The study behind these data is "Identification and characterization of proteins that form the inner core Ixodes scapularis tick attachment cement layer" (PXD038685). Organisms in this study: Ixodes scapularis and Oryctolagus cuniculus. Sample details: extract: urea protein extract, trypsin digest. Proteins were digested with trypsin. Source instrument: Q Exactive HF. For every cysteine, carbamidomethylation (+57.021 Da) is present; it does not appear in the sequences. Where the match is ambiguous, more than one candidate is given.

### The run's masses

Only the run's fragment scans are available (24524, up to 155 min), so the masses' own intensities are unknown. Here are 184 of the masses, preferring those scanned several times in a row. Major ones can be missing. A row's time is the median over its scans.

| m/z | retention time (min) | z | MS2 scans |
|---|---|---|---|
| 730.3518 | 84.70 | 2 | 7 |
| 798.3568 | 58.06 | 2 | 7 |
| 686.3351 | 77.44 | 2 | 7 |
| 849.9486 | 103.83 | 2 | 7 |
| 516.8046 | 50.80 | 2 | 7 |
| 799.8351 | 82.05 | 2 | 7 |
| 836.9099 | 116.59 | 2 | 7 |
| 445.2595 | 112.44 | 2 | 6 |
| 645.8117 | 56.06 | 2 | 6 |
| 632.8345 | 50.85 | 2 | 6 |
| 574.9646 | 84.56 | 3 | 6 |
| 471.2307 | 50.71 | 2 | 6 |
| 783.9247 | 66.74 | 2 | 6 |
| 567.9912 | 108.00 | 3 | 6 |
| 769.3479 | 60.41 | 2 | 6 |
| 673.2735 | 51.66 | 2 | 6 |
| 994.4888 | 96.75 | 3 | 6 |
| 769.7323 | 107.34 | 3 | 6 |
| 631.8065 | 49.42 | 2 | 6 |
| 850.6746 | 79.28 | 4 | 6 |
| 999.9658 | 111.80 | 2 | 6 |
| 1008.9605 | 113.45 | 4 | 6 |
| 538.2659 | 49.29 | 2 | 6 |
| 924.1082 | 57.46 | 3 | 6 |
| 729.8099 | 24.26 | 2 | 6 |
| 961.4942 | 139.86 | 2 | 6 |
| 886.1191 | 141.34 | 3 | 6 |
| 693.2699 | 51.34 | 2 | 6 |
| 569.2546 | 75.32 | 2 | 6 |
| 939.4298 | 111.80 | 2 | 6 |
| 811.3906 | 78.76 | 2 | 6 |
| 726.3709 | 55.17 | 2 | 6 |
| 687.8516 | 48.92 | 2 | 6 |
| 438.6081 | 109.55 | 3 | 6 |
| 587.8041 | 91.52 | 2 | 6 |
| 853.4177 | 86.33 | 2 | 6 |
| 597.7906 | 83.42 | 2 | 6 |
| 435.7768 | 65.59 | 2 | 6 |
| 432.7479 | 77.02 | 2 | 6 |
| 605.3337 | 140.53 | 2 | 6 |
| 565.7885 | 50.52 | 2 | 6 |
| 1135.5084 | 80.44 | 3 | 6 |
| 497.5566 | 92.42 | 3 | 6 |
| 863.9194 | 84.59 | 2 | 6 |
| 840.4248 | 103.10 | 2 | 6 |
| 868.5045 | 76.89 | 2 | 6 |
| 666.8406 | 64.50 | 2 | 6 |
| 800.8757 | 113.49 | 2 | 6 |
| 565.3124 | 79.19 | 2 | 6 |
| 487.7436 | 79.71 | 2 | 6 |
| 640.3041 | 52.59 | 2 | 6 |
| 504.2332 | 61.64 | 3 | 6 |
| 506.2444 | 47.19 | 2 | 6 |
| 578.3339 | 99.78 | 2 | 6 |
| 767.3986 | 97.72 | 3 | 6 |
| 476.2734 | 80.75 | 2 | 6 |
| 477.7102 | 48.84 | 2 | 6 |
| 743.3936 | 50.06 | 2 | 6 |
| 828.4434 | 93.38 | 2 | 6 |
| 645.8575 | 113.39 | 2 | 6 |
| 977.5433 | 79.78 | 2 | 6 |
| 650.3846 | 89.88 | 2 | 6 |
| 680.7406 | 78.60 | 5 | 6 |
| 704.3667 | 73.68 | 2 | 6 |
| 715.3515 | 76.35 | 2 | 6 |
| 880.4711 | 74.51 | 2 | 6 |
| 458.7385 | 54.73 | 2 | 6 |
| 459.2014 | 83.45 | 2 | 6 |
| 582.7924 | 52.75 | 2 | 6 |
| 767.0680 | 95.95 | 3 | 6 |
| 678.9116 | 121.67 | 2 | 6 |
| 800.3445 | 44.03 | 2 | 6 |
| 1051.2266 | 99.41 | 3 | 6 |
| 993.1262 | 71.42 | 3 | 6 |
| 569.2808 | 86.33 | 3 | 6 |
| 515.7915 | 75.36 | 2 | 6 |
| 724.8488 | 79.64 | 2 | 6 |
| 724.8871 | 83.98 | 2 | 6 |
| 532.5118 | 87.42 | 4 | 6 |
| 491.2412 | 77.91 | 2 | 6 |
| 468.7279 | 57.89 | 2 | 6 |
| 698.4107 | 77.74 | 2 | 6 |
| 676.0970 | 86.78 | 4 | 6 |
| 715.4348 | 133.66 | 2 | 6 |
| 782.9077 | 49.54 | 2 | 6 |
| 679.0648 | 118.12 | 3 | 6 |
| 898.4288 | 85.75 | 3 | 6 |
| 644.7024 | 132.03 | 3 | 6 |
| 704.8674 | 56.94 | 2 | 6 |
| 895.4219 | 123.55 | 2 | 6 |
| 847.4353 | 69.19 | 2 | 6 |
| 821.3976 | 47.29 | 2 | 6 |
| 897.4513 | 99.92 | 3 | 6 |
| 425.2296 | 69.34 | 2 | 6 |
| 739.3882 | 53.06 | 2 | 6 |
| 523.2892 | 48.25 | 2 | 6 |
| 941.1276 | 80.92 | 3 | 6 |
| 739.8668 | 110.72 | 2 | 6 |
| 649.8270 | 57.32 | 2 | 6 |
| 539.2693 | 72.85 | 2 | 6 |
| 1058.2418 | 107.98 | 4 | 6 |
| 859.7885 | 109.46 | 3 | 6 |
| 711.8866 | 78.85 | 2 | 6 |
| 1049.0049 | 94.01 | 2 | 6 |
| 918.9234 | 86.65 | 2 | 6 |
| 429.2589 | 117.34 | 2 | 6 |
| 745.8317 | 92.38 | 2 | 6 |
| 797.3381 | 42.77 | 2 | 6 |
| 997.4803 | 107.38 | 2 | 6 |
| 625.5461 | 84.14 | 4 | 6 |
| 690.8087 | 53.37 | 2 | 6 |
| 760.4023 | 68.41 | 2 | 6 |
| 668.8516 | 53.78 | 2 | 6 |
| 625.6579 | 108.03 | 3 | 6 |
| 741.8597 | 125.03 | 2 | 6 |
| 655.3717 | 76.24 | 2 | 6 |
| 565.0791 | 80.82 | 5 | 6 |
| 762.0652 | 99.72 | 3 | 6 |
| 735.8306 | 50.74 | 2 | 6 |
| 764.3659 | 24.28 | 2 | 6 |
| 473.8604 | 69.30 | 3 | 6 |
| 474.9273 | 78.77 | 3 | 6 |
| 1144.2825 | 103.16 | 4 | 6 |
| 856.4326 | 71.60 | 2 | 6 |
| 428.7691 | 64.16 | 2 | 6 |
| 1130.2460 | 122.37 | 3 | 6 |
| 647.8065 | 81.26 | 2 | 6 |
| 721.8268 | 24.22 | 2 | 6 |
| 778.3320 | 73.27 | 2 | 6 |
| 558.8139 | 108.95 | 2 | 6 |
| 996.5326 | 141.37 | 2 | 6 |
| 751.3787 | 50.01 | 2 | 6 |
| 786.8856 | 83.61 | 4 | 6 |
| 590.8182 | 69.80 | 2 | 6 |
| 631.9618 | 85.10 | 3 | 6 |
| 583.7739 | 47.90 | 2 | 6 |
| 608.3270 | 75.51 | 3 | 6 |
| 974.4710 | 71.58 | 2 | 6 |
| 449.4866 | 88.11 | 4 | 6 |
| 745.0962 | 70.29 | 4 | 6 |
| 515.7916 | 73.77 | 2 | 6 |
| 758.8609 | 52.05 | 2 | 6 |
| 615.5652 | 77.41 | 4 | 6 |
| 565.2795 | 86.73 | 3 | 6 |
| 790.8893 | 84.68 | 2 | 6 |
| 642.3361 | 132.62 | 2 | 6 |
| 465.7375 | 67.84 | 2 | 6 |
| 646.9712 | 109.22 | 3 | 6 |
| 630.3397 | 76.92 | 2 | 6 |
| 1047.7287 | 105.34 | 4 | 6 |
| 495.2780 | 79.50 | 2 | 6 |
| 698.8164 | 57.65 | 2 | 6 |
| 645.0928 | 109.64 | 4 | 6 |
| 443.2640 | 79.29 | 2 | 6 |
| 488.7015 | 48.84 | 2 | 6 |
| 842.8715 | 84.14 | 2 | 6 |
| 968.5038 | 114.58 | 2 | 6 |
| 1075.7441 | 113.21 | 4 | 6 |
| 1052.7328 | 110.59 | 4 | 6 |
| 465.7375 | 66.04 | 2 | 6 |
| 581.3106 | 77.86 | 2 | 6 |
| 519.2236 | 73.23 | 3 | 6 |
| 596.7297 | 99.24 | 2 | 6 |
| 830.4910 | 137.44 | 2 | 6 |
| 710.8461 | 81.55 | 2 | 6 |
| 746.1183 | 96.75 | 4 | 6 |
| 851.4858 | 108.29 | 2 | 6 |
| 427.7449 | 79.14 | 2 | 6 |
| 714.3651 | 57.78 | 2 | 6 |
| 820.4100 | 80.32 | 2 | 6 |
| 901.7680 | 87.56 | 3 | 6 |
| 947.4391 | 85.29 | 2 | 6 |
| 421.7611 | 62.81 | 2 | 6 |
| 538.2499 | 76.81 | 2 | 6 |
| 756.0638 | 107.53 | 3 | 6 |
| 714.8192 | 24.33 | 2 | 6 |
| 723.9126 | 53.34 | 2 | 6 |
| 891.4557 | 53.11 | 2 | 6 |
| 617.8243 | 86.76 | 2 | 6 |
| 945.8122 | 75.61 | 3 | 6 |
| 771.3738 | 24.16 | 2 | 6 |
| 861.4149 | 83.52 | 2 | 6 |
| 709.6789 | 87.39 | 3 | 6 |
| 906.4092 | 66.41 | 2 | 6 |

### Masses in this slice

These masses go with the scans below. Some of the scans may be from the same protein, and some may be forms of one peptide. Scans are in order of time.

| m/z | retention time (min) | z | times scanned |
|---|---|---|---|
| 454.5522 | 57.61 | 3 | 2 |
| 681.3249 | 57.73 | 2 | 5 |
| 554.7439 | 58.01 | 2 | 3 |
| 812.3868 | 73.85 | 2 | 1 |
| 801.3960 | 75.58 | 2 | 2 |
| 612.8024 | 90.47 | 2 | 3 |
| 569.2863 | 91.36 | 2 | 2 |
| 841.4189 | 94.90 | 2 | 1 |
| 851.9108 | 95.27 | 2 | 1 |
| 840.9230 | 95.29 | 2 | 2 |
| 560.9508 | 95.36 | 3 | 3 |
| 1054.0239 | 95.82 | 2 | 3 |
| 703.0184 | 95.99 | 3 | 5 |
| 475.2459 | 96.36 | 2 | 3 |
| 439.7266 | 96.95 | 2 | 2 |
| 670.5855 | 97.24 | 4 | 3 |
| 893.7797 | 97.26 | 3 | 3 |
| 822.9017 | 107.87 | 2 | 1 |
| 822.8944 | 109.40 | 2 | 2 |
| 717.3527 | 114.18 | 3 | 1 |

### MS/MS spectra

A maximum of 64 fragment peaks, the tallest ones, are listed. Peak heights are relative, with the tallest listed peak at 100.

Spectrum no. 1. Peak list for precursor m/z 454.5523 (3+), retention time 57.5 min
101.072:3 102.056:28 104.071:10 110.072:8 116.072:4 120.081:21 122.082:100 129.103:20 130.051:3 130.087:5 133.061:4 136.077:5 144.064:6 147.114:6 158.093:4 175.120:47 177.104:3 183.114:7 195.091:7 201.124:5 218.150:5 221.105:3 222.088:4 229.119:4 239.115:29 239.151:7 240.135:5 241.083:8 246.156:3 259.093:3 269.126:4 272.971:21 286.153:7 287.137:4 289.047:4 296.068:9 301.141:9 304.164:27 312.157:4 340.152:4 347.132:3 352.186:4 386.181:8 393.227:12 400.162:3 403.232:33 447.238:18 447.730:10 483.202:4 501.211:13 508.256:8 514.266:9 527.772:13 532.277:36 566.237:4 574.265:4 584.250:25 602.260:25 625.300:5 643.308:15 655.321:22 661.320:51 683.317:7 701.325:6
Likeliest peptide: THFDTVEEVER
P(correct): 99%
From: Secreted cystatin, putative (8053082, B7PKZ0)
Peak identities: 102.056 E immonium, 110.072 H immonium, 120.081 F immonium, 158.093 y_1-NH3, 175.120 y_1, 183.114 int. TV-H2O, 201.124 int. TV, 221.105 b_2-H2O, 229.119 int. VE, 239.115 b_2, 241.083 int. EE-H2O, 259.093 int. EE, 286.153 y_2-H2O, 287.137 y_2-NH3, 304.164 y_2, 386.181 b_3, 400.162 int. HFD, 403.232 y_3, 483.202 b_4-H2O, 501.211 b_4, 514.266 y_4-H2O, 532.277 y_4, 574.265 a_5, 584.250 b_5-H2O, 602.260 b_5, 643.308 y_5-H2O, 661.320 y_5, 683.317 b_6-H2O, 701.325 b_6

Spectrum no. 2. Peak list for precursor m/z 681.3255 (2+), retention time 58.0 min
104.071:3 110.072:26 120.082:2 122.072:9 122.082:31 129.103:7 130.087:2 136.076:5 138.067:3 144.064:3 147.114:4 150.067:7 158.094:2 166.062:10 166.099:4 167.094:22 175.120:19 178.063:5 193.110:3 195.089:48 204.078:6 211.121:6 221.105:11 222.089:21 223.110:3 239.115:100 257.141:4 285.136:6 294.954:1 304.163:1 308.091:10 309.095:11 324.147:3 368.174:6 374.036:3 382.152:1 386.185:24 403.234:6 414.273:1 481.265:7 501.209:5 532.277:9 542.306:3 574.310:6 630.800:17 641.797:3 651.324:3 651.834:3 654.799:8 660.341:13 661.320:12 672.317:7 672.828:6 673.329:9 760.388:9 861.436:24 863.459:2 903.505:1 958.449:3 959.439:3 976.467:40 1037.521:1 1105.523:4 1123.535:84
The same neutral mass as scan 1, in a different charge state. Recurring here: that scan's b_2, b_3, b_4, y_1, y_2, y_3, y_4 and y_5.
Likeliest peptide: THFDTVEEVER
P(correct): 99%
From: Secreted cystatin, putative (8053082, B7PKZ0)
Peak identities: 110.072 H immonium, 120.082 F immonium, 158.094 y_1-NH3, 175.120 y_1, 211.121 a_2, 221.105 b_2-H2O, 239.115 b_2, 257.141 int. HF-CO, 285.136 int. HF, 304.163 y_2, 368.174 b_3-H2O, 386.185 b_3, 403.234 y_3, 501.209 b_4, 532.277 y_4, 630.800 y_10++, 661.320 y_5, 672.317 p-H2O++, 760.388 y_6, 861.436 y_7, 958.449 y_8-H2O, 959.439 y_8-NH3, 976.467 y_8, 1105.523 y_9-H2O, 1123.535 y_9

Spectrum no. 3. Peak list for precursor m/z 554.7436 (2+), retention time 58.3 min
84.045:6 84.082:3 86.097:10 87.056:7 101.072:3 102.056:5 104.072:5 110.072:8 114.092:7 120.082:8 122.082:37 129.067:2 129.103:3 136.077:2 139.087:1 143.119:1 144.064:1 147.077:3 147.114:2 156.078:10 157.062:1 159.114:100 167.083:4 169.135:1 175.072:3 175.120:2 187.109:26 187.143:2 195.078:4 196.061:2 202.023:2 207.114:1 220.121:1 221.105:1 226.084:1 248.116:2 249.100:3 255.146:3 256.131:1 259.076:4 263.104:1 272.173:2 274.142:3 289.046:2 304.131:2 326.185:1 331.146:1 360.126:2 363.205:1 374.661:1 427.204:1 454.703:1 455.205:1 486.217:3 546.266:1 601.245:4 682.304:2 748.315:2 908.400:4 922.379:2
Likeliest peptide: SVSSFDCAVH
P(correct): 99%
From: Secreted cystatin, putative (8053082, B7PKZ0)
Peak identities: 110.072 H immonium, 120.082 F immonium, 147.077 int. SS-CO, 156.078 y_1, 157.062 int. SS-H2O, 159.114 a_2, 175.072 int. SS, 187.109 b_2, 255.146 y_2, 256.131 b_3-H2O, 263.104 int. FD, 274.142 b_3, 326.185 y_3, 331.146 int. CAV, 374.661 y_6++, 486.217 y_4, 601.245 y_5, 748.315 y_6, 922.379 y_8

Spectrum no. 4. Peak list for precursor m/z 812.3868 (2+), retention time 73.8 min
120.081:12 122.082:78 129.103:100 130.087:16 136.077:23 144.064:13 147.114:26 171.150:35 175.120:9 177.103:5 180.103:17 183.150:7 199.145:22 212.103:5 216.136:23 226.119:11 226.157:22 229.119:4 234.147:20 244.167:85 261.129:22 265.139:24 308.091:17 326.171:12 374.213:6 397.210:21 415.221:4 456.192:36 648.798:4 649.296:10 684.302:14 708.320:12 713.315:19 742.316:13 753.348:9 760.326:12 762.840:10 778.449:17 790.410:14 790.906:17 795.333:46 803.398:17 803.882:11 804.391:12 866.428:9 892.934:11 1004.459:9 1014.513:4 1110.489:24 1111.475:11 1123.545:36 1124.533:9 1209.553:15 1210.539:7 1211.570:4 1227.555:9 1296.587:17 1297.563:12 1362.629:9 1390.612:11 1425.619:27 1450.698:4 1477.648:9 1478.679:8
Likeliest peptide: VVESVCELTSTYSK + a sodium ion in place of a proton (+21.982 Da) (site open)
P(correct): 90%
From: Secreted cystatin, putative (8053082, B7PKZ0)
Peak identities: 129.103 y_1-H2O, 130.087 y_1-NH3, 136.077 Y immonium, 147.114 y_1, 171.150 a_2, 199.145 b_2, 216.136 y_2-H2O, 234.147 y_2, 397.210 y_3, 415.221 b_4, 648.798 y_11++, 713.315 y_12++, 762.840 y_13++, 803.882 p-NH3++, 804.391 p-NH3++ M+1, 1110.489 y_9, 1209.553 y_10, 1227.555 b_11, 1296.587 y_11, 1362.629 a_12, 1390.612 b_12, 1425.619 y_12, 1477.648 b_13

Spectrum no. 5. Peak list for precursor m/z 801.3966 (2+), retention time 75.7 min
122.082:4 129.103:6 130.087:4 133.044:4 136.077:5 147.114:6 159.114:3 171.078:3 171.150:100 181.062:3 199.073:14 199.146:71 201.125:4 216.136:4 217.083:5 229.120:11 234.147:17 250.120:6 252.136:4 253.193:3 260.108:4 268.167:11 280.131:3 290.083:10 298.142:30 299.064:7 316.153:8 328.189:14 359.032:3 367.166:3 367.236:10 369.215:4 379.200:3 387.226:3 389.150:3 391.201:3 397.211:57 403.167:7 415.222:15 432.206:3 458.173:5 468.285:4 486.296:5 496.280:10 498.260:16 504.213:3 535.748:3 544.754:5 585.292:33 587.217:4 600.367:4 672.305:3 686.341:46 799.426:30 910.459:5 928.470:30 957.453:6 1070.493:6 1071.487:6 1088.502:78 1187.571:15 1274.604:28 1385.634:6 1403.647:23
Against scan 4, this peptide measures about 21.98 Da lighter. Recurring here: that scan's b_2, b_4, y_1, y_2 and y_3. Shifted by that mass: scan 4's y_9 to 1088.502, y_10 to 1187.571, y_11 to 1274.604, y_12 to 1403.647.
Likeliest peptide: VVESVCELTSTYSK
P(correct): 99%
From: Secreted cystatin, putative (8053082, B7PKZ0)
Peak identities: 129.103 y_1-H2O, 130.087 y_1-NH3, 133.044 C(cam) immonium, 136.077 Y immonium, 147.114 y_1, 171.150 a_2, 199.073 int. ES-H2O, 199.146 b_2, 201.125 int. VE-CO, 216.136 y_2-H2O, 217.083 int. ES, 229.120 int. VE, 234.147 y_2, 260.108 int. VC, 290.083 int. CE, 298.142 int. VES-H2O, 316.153 int. VES, 328.189 b_3, 379.200 y_3-H2O, 387.226 a_4, 389.150 int. VCE, 397.211 y_3, 403.167 int. CEL, 415.222 b_4, 496.280 b_5-H2O, 498.260 y_4, 504.213 int. CELT, 535.748 y_9-H2O++, 544.754 y_9++, 585.292 y_5, 686.341 y_6, 799.426 y_7, 910.459 y_8-H2O, 928.470 y_8, 1070.493 y_9-H2O, 1088.502 y_9, 1187.571 y_10, 1274.604 y_11, 1385.634 y_12-H2O, 1403.647 y_12

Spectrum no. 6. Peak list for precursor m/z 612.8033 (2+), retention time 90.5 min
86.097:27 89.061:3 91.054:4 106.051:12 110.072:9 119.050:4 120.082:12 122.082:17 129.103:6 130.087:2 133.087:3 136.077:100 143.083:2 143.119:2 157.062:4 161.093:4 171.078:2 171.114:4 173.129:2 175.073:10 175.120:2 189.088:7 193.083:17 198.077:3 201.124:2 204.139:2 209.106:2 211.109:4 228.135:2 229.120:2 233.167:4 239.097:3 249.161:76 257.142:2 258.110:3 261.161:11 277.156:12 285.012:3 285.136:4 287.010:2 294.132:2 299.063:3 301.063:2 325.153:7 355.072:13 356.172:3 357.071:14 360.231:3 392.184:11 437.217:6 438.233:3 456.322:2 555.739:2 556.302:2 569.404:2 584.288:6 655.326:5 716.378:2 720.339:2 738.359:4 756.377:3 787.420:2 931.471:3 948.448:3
Likeliest peptide: YLDLAHFATSS
P(correct): 99%
From: Secreted cystatin, putative (8053082, B7PKZ0)
Peak identities: 86.097 L/I immonium, 106.051 y_1, 110.072 H immonium, 120.082 F immonium, 136.077 Y immonium, 161.093 int. TS-CO, 171.078 int. TS-H2O, 175.073 y_2-H2O, 189.088 int. TS, 193.083 y_2, 201.124 int. LD-CO, 209.106 int. AH, 229.120 int. LD, 249.161 a_2, 257.142 int. HF-CO, 277.156 b_2, 285.136 int. HF, 294.132 y_3, 325.153 y_6++, 356.172 int. AHF, 392.184 b_3, 437.217 int. DLAH, 720.339 y_7, 931.471 b_8, 948.448 y_9

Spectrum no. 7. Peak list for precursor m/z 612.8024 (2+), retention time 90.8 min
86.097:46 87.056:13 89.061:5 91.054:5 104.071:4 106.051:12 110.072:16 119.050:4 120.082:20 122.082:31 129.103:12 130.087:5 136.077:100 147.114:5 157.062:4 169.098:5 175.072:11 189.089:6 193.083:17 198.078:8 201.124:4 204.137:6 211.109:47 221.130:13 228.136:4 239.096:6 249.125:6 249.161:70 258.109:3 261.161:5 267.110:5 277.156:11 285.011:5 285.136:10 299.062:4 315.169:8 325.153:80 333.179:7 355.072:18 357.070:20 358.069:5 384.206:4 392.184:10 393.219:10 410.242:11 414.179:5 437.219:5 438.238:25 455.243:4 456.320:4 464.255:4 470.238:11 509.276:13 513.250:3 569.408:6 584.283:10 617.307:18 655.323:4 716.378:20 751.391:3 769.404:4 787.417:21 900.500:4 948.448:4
The same precursor as scan 6 and at about the same time. Recurring here: that scan's b_2, b_3, y_1, y_2, y_6++ and y_9.
Likeliest peptide: YLDLAHFATSS
P(correct): 90%
From: Secreted cystatin, putative (8053082, B7PKZ0)
Peak identities: 86.097 L/I immonium, 106.051 y_1, 110.072 H immonium, 120.082 F immonium, 136.077 Y immonium, 175.072 y_2-H2O, 189.089 int. TS, 193.083 y_2, 249.161 a_2, 277.156 b_2, 285.136 int. HF, 325.153 y_6++, 392.184 b_3, 437.219 int. DLAH, 948.448 y_9

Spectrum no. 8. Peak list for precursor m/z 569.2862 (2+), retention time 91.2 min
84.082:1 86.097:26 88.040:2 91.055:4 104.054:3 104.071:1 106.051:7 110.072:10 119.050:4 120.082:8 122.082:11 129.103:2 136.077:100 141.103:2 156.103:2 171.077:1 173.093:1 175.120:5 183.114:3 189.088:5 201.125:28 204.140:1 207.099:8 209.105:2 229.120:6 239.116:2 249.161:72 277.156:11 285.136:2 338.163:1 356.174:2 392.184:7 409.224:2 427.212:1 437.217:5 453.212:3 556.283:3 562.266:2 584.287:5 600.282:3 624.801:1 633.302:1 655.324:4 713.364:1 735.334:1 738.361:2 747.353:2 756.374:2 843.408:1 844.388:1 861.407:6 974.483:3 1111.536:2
Compared with scan 7, the neutral mass is about 87.03 Da lighter. Shared peaks include scan 7's b_2, b_3 and y_1. Shifted by that mass: that scan's y_9 to 861.407 (y_8 here).
Likeliest peptide: YLDLAHFATS
P(correct): 99%
From: Secreted cystatin, putative (8053082, B7PKZ0)
Peak identities: 86.097 L/I immonium, 88.040 y_1-H2O, 106.051 y_1, 110.072 H immonium, 120.082 F immonium, 136.077 Y immonium, 173.093 int. AT, 189.088 y_2-H2O, 201.125 int. LD-CO, 207.099 y_2, 209.105 int. AH, 229.120 int. LD, 249.161 a_2, 277.156 b_2, 285.136 int. HF, 356.174 int. AHF, 392.184 b_3, 427.212 int. AHFA, 437.217 int. DLAH, 562.266 y_5, 633.302 y_6, 713.364 b_6, 843.408 y_8-H2O, 861.407 y_8

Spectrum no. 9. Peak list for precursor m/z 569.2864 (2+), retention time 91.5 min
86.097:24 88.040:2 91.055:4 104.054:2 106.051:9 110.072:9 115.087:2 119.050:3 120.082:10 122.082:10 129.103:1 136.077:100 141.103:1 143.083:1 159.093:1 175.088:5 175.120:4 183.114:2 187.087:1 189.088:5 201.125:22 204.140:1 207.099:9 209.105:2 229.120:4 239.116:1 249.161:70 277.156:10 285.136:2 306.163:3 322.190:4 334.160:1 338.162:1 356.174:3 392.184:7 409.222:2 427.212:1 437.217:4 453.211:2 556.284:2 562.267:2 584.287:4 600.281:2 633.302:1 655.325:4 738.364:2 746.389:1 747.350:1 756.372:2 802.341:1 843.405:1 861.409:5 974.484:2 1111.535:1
Same precursor as scan 8 and at about the same time. Recurring here: scan 8's b_2, b_3, y_1, y_2, y_5, y_6 and y_8.
Likeliest peptide: YLDLAHFATS
P(correct): 99%
From: Secreted cystatin, putative (8053082, B7PKZ0)
Peak identities: 86.097 L/I immonium, 88.040 y_1-H2O, 106.051 y_1, 110.072 H immonium, 120.082 F immonium, 136.077 Y immonium, 189.088 y_2-H2O, 201.125 int. LD-CO, 207.099 y_2, 209.105 int. AH, 229.120 int. LD, 249.161 a_2, 277.156 b_2, 285.136 int. HF, 322.190 int. LAH, 356.174 int. AHF, 392.184 b_3, 427.212 int. AHFA, 437.217 int. DLAH, 562.267 y_5, 633.302 y_6, 746.389 y_7, 843.405 y_8-H2O, 861.409 y_8

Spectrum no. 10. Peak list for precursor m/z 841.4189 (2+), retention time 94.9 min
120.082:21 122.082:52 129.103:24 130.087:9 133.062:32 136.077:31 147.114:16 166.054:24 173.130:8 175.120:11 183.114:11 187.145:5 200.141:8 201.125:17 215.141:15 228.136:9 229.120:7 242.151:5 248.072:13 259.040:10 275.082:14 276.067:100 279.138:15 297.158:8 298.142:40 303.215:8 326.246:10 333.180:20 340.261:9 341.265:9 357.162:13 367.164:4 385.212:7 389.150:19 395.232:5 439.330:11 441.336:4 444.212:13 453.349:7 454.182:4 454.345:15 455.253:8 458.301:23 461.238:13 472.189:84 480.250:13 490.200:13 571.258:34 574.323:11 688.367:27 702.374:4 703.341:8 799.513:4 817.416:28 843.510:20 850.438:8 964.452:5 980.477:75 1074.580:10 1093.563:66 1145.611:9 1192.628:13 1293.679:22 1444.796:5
Likeliest peptide: N(deam)CITVIYENLQGEK
P(correct): 99%
From: Secreted cystatin, putative (8053082, B7PKZ0)
Peak identities: 129.103 y_1-H2O, 130.087 y_1-NH3, 136.077 Y immonium, 147.114 y_1, 173.130 int. TV-CO, 183.114 int. TV-H2O, 187.145 int. IT-CO, 200.141 int. NL-CO, 201.125 int. TV, 215.141 int. IT, 228.136 int. NL, 242.151 int. LQ, 248.072 a_2, 259.040 b_2-NH3, 276.067 b_2, 333.180 y_3, 389.150 b_3, 444.212 y_4-NH3, 461.238 y_4, 472.189 b_4-H2O, 490.200 b_4, 571.258 b_5-H2O, 574.323 y_5, 688.367 y_6, 817.416 y_7, 980.477 y_8, 1093.563 y_9, 1192.628 y_10, 1293.679 y_11

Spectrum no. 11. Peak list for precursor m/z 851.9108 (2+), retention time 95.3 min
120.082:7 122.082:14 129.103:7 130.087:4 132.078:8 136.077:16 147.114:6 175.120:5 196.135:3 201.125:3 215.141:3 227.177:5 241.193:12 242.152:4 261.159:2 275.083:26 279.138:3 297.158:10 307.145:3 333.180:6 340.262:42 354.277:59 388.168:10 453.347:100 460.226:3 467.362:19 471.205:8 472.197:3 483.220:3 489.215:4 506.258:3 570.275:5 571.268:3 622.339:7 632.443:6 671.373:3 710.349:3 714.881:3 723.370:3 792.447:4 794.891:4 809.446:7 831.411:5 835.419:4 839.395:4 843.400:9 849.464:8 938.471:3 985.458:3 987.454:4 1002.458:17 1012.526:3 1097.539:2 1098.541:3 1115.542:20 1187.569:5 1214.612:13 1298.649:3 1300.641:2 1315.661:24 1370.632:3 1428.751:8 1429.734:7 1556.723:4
Likeliest peptide: unidentified

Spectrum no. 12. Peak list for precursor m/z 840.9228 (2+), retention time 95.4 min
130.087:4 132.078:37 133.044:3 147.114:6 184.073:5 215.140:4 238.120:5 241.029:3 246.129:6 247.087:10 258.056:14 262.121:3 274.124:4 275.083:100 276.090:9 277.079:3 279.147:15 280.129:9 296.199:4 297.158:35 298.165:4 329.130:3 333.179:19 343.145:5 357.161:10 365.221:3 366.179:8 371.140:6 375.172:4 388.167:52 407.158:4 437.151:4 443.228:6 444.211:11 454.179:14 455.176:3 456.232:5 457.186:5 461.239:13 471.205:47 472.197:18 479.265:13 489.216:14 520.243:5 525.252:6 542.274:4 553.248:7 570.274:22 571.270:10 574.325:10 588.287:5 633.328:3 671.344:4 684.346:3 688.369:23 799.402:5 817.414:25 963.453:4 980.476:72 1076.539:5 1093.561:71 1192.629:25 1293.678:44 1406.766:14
Against scan 10, this peptide measures about 0.99 Da lighter. Shared peaks include that scan's y_4, y_5, y_6, y_7, y_8, y_9, y_10 and y_11. Shifted by that mass: scan 10's b_2 to 275.083, b_3 to 388.167, b_4 to 489.216.
Likeliest peptide: NCITVIYENLQGEK
P(correct): 99%
From: Secreted cystatin, putative (8053082, B7PKZ0)
Peak identities: 130.087 y_1-NH3, 133.044 C(cam) immonium, 147.114 y_1, 215.140 int. IT, 246.129 int. CI-CO, 247.087 a_2, 258.056 b_2-NH3, 274.124 int. CI, 275.083 b_2, 333.179 y_3, 357.161 int. CIT-H2O, 371.140 b_3-NH3, 375.172 int. CIT, 388.167 b_3, 407.158 int. YEN, 443.228 y_4-H2O, 444.211 y_4-NH3, 461.239 y_4, 471.205 b_4-H2O, 489.216 b_4, 520.243 int. IYEN, 570.274 b_5-H2O, 574.325 y_5, 588.287 b_5, 671.344 y_6-NH3, 684.346 b_6-NH3, 688.369 y_6, 799.402 y_7-H2O, 817.414 y_7, 963.453 y_8-NH3, 980.476 y_8, 1076.539 y_9-NH3, 1093.561 y_9, 1192.629 y_10, 1293.678 y_11, 1406.766 y_12

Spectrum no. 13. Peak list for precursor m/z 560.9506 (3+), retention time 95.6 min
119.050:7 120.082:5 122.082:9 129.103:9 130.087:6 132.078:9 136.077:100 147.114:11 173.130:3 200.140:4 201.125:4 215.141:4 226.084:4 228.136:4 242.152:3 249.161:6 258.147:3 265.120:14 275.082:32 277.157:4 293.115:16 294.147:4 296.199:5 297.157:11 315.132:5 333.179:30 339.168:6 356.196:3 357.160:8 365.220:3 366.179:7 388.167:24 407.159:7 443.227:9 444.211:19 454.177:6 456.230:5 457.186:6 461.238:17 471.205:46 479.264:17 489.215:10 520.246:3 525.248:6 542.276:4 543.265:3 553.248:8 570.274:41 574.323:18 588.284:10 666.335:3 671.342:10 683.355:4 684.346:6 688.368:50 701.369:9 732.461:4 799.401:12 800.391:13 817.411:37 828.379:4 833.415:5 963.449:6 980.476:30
Same neutral mass as scan 12, at another charge and at about the same time. Shared peaks include scan 12's b_5, y_1, y_3, y_4, y_5, y_6, y_7 and y_8.
Likeliest peptide: NCITVIYENLQGEK
P(correct): 99%
From: Secreted cystatin, putative (8053082, B7PKZ0)
Peak identities: 129.103 y_1-H2O, 130.087 y_1-NH3, 136.077 Y immonium, 147.114 y_1, 173.130 int. TV-CO, 200.140 int. NL-CO, 201.125 int. TV, 215.141 int. IT, 228.136 int. NL, 242.152 int. LQ, 249.161 int. IY-CO, 258.147 y_2-H2O, 265.120 int. YE-CO, 275.082 b_2, 277.157 int. IY, 293.115 int. YE, 315.132 int. QGE, 333.179 y_3, 356.196 int. NLQ, 388.167 b_3, 407.159 int. YEN, 443.227 y_4-H2O, 444.211 y_4-NH3, 461.238 y_4, 471.205 b_4-H2O, 489.215 b_4, 520.246 int. IYEN, 570.274 b_5-H2O, 574.323 y_5, 588.284 b_5, 671.342 y_6-NH3, 683.355 b_6-H2O, 684.346 b_6-NH3, 688.368 y_6, 701.369 b_6, 799.401 y_7-H2O, 800.391 y_7-NH3, 817.411 y_7, 963.449 y_8-NH3, 980.476 y_8

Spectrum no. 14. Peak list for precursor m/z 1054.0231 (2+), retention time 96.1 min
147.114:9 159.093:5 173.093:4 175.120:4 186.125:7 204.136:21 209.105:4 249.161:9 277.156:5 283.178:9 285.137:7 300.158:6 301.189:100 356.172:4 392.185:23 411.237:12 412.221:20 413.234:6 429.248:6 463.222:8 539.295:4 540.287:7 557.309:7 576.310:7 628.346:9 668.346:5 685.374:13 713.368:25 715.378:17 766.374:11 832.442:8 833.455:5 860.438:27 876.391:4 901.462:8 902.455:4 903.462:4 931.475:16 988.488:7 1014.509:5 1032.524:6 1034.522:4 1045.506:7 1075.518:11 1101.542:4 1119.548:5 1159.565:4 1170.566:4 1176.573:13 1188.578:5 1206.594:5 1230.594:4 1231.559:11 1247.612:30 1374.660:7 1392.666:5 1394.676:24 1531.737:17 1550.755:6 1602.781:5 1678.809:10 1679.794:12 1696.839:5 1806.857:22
Compared with scan 6, the neutral mass is about 882.44 Da heavier. Shared peaks include that scan's b_2, b_3 and b_8. Moved by the same mass, divided by the ion's charge: that scan's y_1 to 988.488 (y_9 here), y_2 to 1075.518 (y_10 here), y_3 to 1176.573 (y_11 here), y_6++ to 766.374 (y_14++ here), y_7 to 1602.781 (y_15 here).
Likeliest peptide: YLDLAHFATSSWSAQQPGK
P(correct): 99%
From: Secreted cystatin, putative (8053082, B7PKZ0)
Peak identities: 147.114 y_1, 159.093 W immonium, 173.093 int. AT, 186.125 y_2-H2O, 204.136 y_2, 209.105 int. AH, 249.161 a_2, 277.156 b_2, 283.178 y_3-H2O, 285.137 int. HF, 300.158 int. DLA, 301.189 y_3, 356.172 int. AHF, 392.185 b_3, 411.237 y_4-H2O, 412.221 y_4-NH3, 429.248 y_4, 540.287 y_5-NH3, 557.309 y_5, 576.310 b_5, 628.346 y_6, 685.374 a_6, 713.368 b_6, 715.378 y_7, 766.374 y_14++, 832.442 a_7, 860.438 b_7, 901.462 y_8, 931.475 b_8, 988.488 y_9, 1014.509 b_9-H2O, 1032.524 b_9, 1045.506 p-NH3++, 1075.518 y_10, 1101.542 b_10-H2O, 1119.548 b_10, 1176.573 y_11, 1188.578 b_11-H2O, 1206.594 b_11, 1230.594 y_12-NH3, 1247.612 y_12, 1374.660 b_12-H2O, 1392.666 b_12, 1394.676 y_13, 1531.737 y_14, 1550.755 b_14, 1602.781 y_15, 1678.809 b_15, 1806.857 b_16

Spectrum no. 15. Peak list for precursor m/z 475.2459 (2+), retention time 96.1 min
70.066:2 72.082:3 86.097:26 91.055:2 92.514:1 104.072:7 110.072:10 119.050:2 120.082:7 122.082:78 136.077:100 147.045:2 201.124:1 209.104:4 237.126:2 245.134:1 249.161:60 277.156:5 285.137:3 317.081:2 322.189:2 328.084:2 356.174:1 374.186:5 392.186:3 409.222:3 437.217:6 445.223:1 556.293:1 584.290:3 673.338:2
Compared with scan 8, the neutral mass is about 188.08 Da lighter. The peaks in common include that scan's b_2 and b_3. Moved by the same mass: that scan's y_5 to 374.186 (y_3 here), y_6 to 445.223 (y_4 here), y_8 to 673.338 (y_6 here).
Likeliest peptide: YLDLAHFA
P(correct): 80%
From: Secreted cystatin, putative (8053082, B7PKZ0), if the peptide is right
Peak identities: 86.097 L/I immonium, 110.072 H immonium, 120.082 F immonium, 136.077 Y immonium, 209.104 int. AH, 237.126 y_2, 249.161 a_2, 277.156 b_2, 285.137 int. HF, 322.189 int. LAH, 356.174 y_3-H2O, 374.186 y_3, 392.186 b_3, 437.217 int. DLAH, 445.223 y_4, 673.338 y_6

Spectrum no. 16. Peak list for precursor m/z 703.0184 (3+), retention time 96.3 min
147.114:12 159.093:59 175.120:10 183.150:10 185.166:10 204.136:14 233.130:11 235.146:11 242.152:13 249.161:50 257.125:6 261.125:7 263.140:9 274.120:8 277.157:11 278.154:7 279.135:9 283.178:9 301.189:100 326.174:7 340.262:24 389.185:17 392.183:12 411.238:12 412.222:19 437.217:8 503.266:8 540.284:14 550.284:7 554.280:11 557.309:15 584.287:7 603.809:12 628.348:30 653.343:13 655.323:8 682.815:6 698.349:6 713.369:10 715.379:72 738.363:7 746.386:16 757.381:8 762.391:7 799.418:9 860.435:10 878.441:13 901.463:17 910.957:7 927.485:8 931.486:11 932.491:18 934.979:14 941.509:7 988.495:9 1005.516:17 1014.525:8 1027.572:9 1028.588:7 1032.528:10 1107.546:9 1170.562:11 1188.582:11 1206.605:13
Same neutral mass as scan 14, in a different charge state and at about the same time. Shared peaks include that scan's y_1, y_2, y_3, y_5, y_6, y_7, y_8 and y_9.
Likeliest peptide: YLDLAHFATSSWSAQQPGK
P(correct): 99%
From: Secreted cystatin, putative (8053082, B7PKZ0)
Peak identities: 147.114 y_1, 159.093 W immonium, 204.136 y_2, 249.161 a_2, 257.125 int. QQ, 274.120 int. SW, 277.157 b_2, 283.178 y_3-H2O, 301.189 y_3, 392.183 b_3, 411.238 y_4-H2O, 412.222 y_4-NH3, 437.217 int. DLAH, 540.284 y_5-NH3, 557.309 y_5, 628.348 y_6, 698.349 y_7-NH3, 713.369 b_6, 715.379 y_7, 860.435 b_7, 901.463 y_8, 931.486 b_8, 988.495 y_9, 1014.525 b_9-H2O, 1032.528 b_9, 1188.582 b_11-H2O

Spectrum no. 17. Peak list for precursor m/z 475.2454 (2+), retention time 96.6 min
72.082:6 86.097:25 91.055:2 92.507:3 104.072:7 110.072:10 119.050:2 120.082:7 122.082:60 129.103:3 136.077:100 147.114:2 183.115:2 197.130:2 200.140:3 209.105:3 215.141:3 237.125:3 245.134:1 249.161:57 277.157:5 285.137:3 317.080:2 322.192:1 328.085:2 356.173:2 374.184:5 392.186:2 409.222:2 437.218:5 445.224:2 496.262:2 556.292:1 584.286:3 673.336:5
Against scan 8, this peptide measures about 188.08 Da lighter. Shared peaks include that scan's b_2 and b_3. Shifted by that mass: that scan's y_5 to 374.184 (y_3 here), y_6 to 445.224 (y_4 here), y_8 to 673.336 (y_6 here).
Likeliest peptide: YLDLAHFA
P(correct): 75%
From: Secreted cystatin, putative (8053082, B7PKZ0), if the peptide is right
Peak identities: 86.097 L/I immonium, 110.072 H immonium, 120.082 F immonium, 136.077 Y immonium, 209.105 int. AH, 237.125 y_2, 249.161 a_2, 277.157 b_2, 285.137 int. HF, 322.192 int. LAH, 356.173 y_3-H2O, 374.184 y_3, 392.186 b_3, 437.218 int. DLAH, 445.224 y_4, 673.336 y_6

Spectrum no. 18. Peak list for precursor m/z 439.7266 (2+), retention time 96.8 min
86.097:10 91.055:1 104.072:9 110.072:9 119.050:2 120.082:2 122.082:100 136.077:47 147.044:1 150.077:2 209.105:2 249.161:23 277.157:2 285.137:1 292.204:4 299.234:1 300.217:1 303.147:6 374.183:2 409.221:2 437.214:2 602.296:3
Likeliest peptide: YLDLAHF
P(correct): 45%
From: Secreted cystatin, putative (8053082, B7PKZ0), if the peptide is right
Peak identities: 86.097 L/I immonium, 110.072 H immonium, 120.082 F immonium, 136.077 Y immonium, 209.105 int. AH, 249.161 a_2, 277.157 b_2, 285.137 y_2-H2O, 303.147 y_2, 374.183 y_3, 437.214 int. DLAH, 602.296 y_5

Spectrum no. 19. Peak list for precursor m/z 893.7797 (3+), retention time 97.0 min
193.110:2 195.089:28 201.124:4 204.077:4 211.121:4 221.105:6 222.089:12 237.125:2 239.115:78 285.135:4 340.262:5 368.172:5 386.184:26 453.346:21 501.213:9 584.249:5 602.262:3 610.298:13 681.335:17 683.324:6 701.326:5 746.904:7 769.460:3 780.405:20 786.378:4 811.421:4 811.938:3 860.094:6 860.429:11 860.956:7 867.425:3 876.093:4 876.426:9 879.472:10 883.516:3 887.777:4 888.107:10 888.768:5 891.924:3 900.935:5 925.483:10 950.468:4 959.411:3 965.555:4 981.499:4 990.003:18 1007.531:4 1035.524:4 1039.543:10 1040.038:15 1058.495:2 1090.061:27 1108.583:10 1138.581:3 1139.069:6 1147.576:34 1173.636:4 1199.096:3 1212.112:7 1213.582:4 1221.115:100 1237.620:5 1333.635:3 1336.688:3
Against scan 2, the neutral mass is about 1317.68 Da heavier. The peaks in common include scan 2's b_2, b_3 and b_4.
Likeliest peptide: THFDTVEEVERVETQVVAGTNYR
P(correct): 99%
From: Secreted cystatin, putative (8053082, B7PKZ0)
Peak identities: 201.124 int. TV, 211.121 a_2, 221.105 b_2-H2O, 239.115 b_2, 285.135 int. HF, 368.172 b_3-H2O, 386.184 b_3, 501.213 b_4, 584.249 b_5-H2O, 602.262 b_5, 610.298 y_5, 681.335 y_6, 683.324 b_6-H2O, 701.326 b_6, 746.904 y_13++, 780.405 y_7, 786.378 b_13++, 811.421 y_14++, 860.094 y_22+++, 860.429 y_22+++ M+1, 860.956 y_15++, 879.472 y_8, 887.777 p-H2O+++, 888.107 p-NH3+++, 891.924 b_15-H2O++, 900.935 b_15++, 925.483 y_16++, 950.468 b_16++, 959.411 b_8, 981.499 y_17-NH3++, 990.003 y_17++, 1007.531 y_9, 1035.524 b_18++, 1039.543 y_18++, 1040.038 y_18++ M+1, 1058.495 b_9, 1090.061 y_19++, 1108.583 y_10, 1138.581 y_20-H2O++, 1139.069 y_20-NH3++, 1147.576 y_20++, 1212.112 y_21-H2O++, 1221.115 y_21++, 1237.620 y_11, 1336.688 y_12

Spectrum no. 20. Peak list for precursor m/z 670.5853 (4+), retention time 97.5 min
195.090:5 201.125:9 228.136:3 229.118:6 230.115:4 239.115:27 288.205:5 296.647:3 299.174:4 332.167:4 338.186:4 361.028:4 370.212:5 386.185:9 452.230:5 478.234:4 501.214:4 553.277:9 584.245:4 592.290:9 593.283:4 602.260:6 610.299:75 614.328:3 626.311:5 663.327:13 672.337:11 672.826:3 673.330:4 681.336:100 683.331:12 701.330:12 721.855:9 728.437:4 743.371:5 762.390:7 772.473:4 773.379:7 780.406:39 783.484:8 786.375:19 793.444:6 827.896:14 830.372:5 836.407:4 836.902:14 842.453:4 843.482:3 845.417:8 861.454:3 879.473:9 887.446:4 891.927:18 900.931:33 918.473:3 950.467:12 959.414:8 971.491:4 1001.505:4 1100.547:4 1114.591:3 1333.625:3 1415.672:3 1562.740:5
Same neutral mass as scan 19, at another charge. Shared peaks include scan 19's b_8, b_13++, b_15++, b_16++, y_5, y_6, y_7 and y_8.
Likeliest peptide: THFDTVEEVERVETQVVAGTNYR
P(correct): 99%
From: Secreted cystatin, putative (8053082, B7PKZ0)
Peak identities: 201.125 int. TV, 228.136 int. QV, 229.118 int. VE, 230.115 int. TQ, 239.115 b_2, 296.647 y_5-H2O++, 332.167 y_6-H2O++, 338.186 y_2, 386.185 b_3, 452.230 y_3, 501.214 b_4, 553.277 y_4, 584.245 b_5-H2O, 592.290 y_5-H2O, 602.260 b_5, 610.299 y_5, 663.327 y_6-H2O, 681.336 y_6, 701.330 b_6, 721.855 b_12++, 743.371 b_20+++, 762.390 y_7-H2O, 780.406 y_7, 786.375 b_13++, 827.896 b_14-H2O++, 830.372 b_7, 836.902 b_14++, 879.473 y_8, 891.927 b_15-H2O++, 900.931 b_15++, 950.467 b_16++, 959.414 b_8

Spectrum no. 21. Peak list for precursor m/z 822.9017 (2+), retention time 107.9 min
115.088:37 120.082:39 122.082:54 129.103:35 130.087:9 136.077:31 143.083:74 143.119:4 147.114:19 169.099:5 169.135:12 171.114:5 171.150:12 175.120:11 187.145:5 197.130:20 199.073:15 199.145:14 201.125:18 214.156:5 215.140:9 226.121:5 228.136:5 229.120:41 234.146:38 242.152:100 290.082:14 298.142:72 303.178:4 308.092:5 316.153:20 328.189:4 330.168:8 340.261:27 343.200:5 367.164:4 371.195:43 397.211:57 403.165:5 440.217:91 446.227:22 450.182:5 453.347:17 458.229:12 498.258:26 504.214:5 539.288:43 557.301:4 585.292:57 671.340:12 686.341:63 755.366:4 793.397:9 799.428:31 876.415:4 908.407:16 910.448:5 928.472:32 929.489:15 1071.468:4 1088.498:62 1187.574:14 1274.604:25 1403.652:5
Compared with scan 5, the neutral mass is about 43.01 Da heavier. Recurring here: that scan's y_5, y_6, y_7, y_8, y_9, y_10, y_11 and y_12. Moved by the same mass: scan 5's b_2 to 242.152, b_3 to 371.195, b_4 to 458.229.
Likeliest peptide: (carb)-VVESVCELTSTYSK
P(correct): 90%
From: Secreted cystatin, putative (8053082, B7PKZ0)
Peak identities: 115.088 a_1, 129.103 y_1-H2O, 130.087 y_1-NH3, 136.077 Y immonium, 143.083 b_1, 147.114 y_1, 187.145 int. LT-CO, 197.130 int. LT-H2O, 201.125 int. VE-CO, 214.156 a_2, 215.140 int. LT, 229.120 int. VE, 234.146 y_2, 242.152 b_2, 290.082 int. CE, 298.142 int. VES-H2O, 316.153 int. VES, 343.200 a_3, 371.195 b_3, 397.211 y_3, 403.165 int. CEL, 440.217 b_4-H2O, 458.229 b_4, 498.258 y_4, 504.214 int. CELT, 539.288 b_5-H2O, 557.301 b_5, 585.292 y_5, 686.341 y_6, 799.428 y_7, 928.472 y_8, 1071.468 y_9-NH3, 1088.498 y_9, 1187.574 y_10, 1274.604 y_11, 1403.652 y_12

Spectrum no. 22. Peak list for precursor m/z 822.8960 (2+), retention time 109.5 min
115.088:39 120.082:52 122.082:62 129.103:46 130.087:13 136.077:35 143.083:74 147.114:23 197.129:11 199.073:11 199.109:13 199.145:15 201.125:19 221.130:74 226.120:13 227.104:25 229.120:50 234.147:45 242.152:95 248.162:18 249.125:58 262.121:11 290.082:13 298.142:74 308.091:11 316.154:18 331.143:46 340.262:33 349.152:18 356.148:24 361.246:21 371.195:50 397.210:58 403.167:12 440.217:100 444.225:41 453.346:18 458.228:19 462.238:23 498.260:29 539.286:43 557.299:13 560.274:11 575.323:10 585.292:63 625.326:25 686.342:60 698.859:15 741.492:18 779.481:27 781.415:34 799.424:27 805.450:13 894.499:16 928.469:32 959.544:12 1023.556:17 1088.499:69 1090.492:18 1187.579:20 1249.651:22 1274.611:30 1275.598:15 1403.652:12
Same precursor as scan 21, but 2 min later. The peaks in common include scan 21's y_5, y_6, y_7, y_8, y_9, y_10, y_11 and y_12.
Likeliest peptide: (carb)-VVESVCELTSTYSK
P(correct): 90%
From: Secreted cystatin, putative (8053082, B7PKZ0)
Peak identities: 115.088 a_1, 129.103 y_1-H2O, 130.087 y_1-NH3, 136.077 Y immonium, 143.083 b_1, 147.114 y_1, 201.125 int. VE-CO, 229.120 int. VE, 234.147 y_2, 242.152 b_2, 290.082 int. CE, 298.142 int. VES-H2O, 316.154 int. VES, 371.195 b_3, 397.210 y_3, 403.167 int. CEL, 440.217 b_4-H2O, 458.228 b_4, 498.260 y_4, 539.286 b_5-H2O, 557.299 b_5, 585.292 y_5, 686.342 y_6, 781.415 y_7-H2O, 799.424 y_7, 928.469 y_8, 1088.499 y_9, 1187.579 y_10, 1274.611 y_11, 1403.652 y_12

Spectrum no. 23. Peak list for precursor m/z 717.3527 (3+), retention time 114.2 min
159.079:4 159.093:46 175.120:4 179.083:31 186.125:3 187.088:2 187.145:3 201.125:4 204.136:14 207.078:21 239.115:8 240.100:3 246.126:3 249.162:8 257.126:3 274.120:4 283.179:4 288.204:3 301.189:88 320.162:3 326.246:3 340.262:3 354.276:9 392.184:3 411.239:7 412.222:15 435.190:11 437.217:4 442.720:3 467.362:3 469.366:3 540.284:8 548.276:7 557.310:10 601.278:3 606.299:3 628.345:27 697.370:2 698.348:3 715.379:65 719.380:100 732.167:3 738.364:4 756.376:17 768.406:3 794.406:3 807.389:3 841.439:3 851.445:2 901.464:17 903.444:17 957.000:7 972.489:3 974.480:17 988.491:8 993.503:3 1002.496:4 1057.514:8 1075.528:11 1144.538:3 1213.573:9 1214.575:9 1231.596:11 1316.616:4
Against scan 16, this peptide measures about 43.00 Da heavier. Shared peaks include scan 16's y_2, y_3, y_5, y_6, y_7, y_8 and y_9. Shifted by that mass: scan 16's b_2 to 320.162, b_3 to 435.190, b_6 to 756.376, b_7 to 903.444, b_8 to 974.480.
Likeliest peptide: (carb)-YLDLAHFATSSWSAQQPGK
P(correct): 90%
From: Secreted cystatin, putative (8053082, B7PKZ0)
Peak identities: 159.079 int. SA, 159.093 W immonium, 179.083 a_1, 186.125 y_2-H2O, 204.136 y_2, 207.078 b_1, 246.126 int. SW-CO, 257.126 int. QQ, 274.120 int. SW, 283.179 y_3-H2O, 301.189 y_3, 320.162 b_2, 411.239 y_4-H2O, 412.222 y_4-NH3, 435.190 b_3, 437.217 int. DLAH, 442.720 y_8-NH3++, 540.284 y_5-NH3, 548.276 b_4, 557.310 y_5, 628.345 y_6, 697.370 y_7-H2O, 698.348 y_7-NH3, 715.379 y_7, 738.364 b_6-H2O, 756.376 b_6, 901.464 y_8, 903.444 b_7, 972.489 y_18++, 974.480 b_8, 988.491 y_9, 1057.514 b_9-H2O, 1075.528 b_9

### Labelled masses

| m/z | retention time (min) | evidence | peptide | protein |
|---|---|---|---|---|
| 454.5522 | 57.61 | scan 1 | THFDTVEEVER | Secreted cystatin, putative (B7PKZ0) |
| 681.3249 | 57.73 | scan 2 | THFDTVEEVER | Secreted cystatin, putative (B7PKZ0) |
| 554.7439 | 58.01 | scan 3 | SVSSFDCAVH | Secreted cystatin, putative (B7PKZ0) |
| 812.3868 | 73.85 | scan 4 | VVESVCELTSTYSK and a sodium ion in place of a proton (+21.982 Da), position not fixed by the fragments | Secreted cystatin, putative (B7PKZ0) |
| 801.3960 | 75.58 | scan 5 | VVESVCELTSTYSK | Secreted cystatin, putative (B7PKZ0) |
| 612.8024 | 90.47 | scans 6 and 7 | YLDLAHFATSS | Secreted cystatin, putative (B7PKZ0) |
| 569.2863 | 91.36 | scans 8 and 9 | YLDLAHFATS | Secreted cystatin, putative (B7PKZ0) |
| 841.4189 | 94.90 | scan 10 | N(deam)CITVIYENLQGEK | Secreted cystatin, putative (B7PKZ0) |
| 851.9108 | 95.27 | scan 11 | unlabelled | - |
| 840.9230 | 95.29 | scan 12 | NCITVIYENLQGEK | Secreted cystatin, putative (B7PKZ0) |
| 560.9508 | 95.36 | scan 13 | NCITVIYENLQGEK | Secreted cystatin, putative (B7PKZ0) |
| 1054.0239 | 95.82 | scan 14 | YLDLAHFATSSWSAQQPGK | Secreted cystatin, putative (B7PKZ0) |
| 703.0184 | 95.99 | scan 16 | YLDLAHFATSSWSAQQPGK | Secreted cystatin, putative (B7PKZ0) |
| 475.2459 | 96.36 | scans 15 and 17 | YLDLAHFA (uncertain) | Secreted cystatin, putative (B7PKZ0), if the peptide is right |
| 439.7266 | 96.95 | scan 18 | YLDLAHF (only a guess) | Secreted cystatin, putative (B7PKZ0), if the peptide is right |
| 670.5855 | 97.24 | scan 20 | THFDTVEEVERVETQVVAGTNYR | Secreted cystatin, putative (B7PKZ0) |
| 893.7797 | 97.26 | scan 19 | THFDTVEEVERVETQVVAGTNYR | Secreted cystatin, putative (B7PKZ0) |
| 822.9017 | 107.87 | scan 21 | (carb)-VVESVCELTSTYSK | Secreted cystatin, putative (B7PKZ0) |
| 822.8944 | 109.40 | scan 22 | (carb)-VVESVCELTSTYSK | Secreted cystatin, putative (B7PKZ0) |
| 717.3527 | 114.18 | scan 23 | (carb)-YLDLAHFATSSWSAQQPGK | Secreted cystatin, putative (B7PKZ0) |

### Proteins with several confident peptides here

- Scans 1, 2, 3, 4, 5, 6, 7, 8, 9, 10, 12, 13, 14, 16, 19, 20, 21, 22 and 23: 8 peptides of Secreted cystatin, putative (8053082, B7PKZ0). These scans cover residues 38-79, 84-97 and 110-133 of its 133 residues. Scans 15, 17 and 18 may belong here too.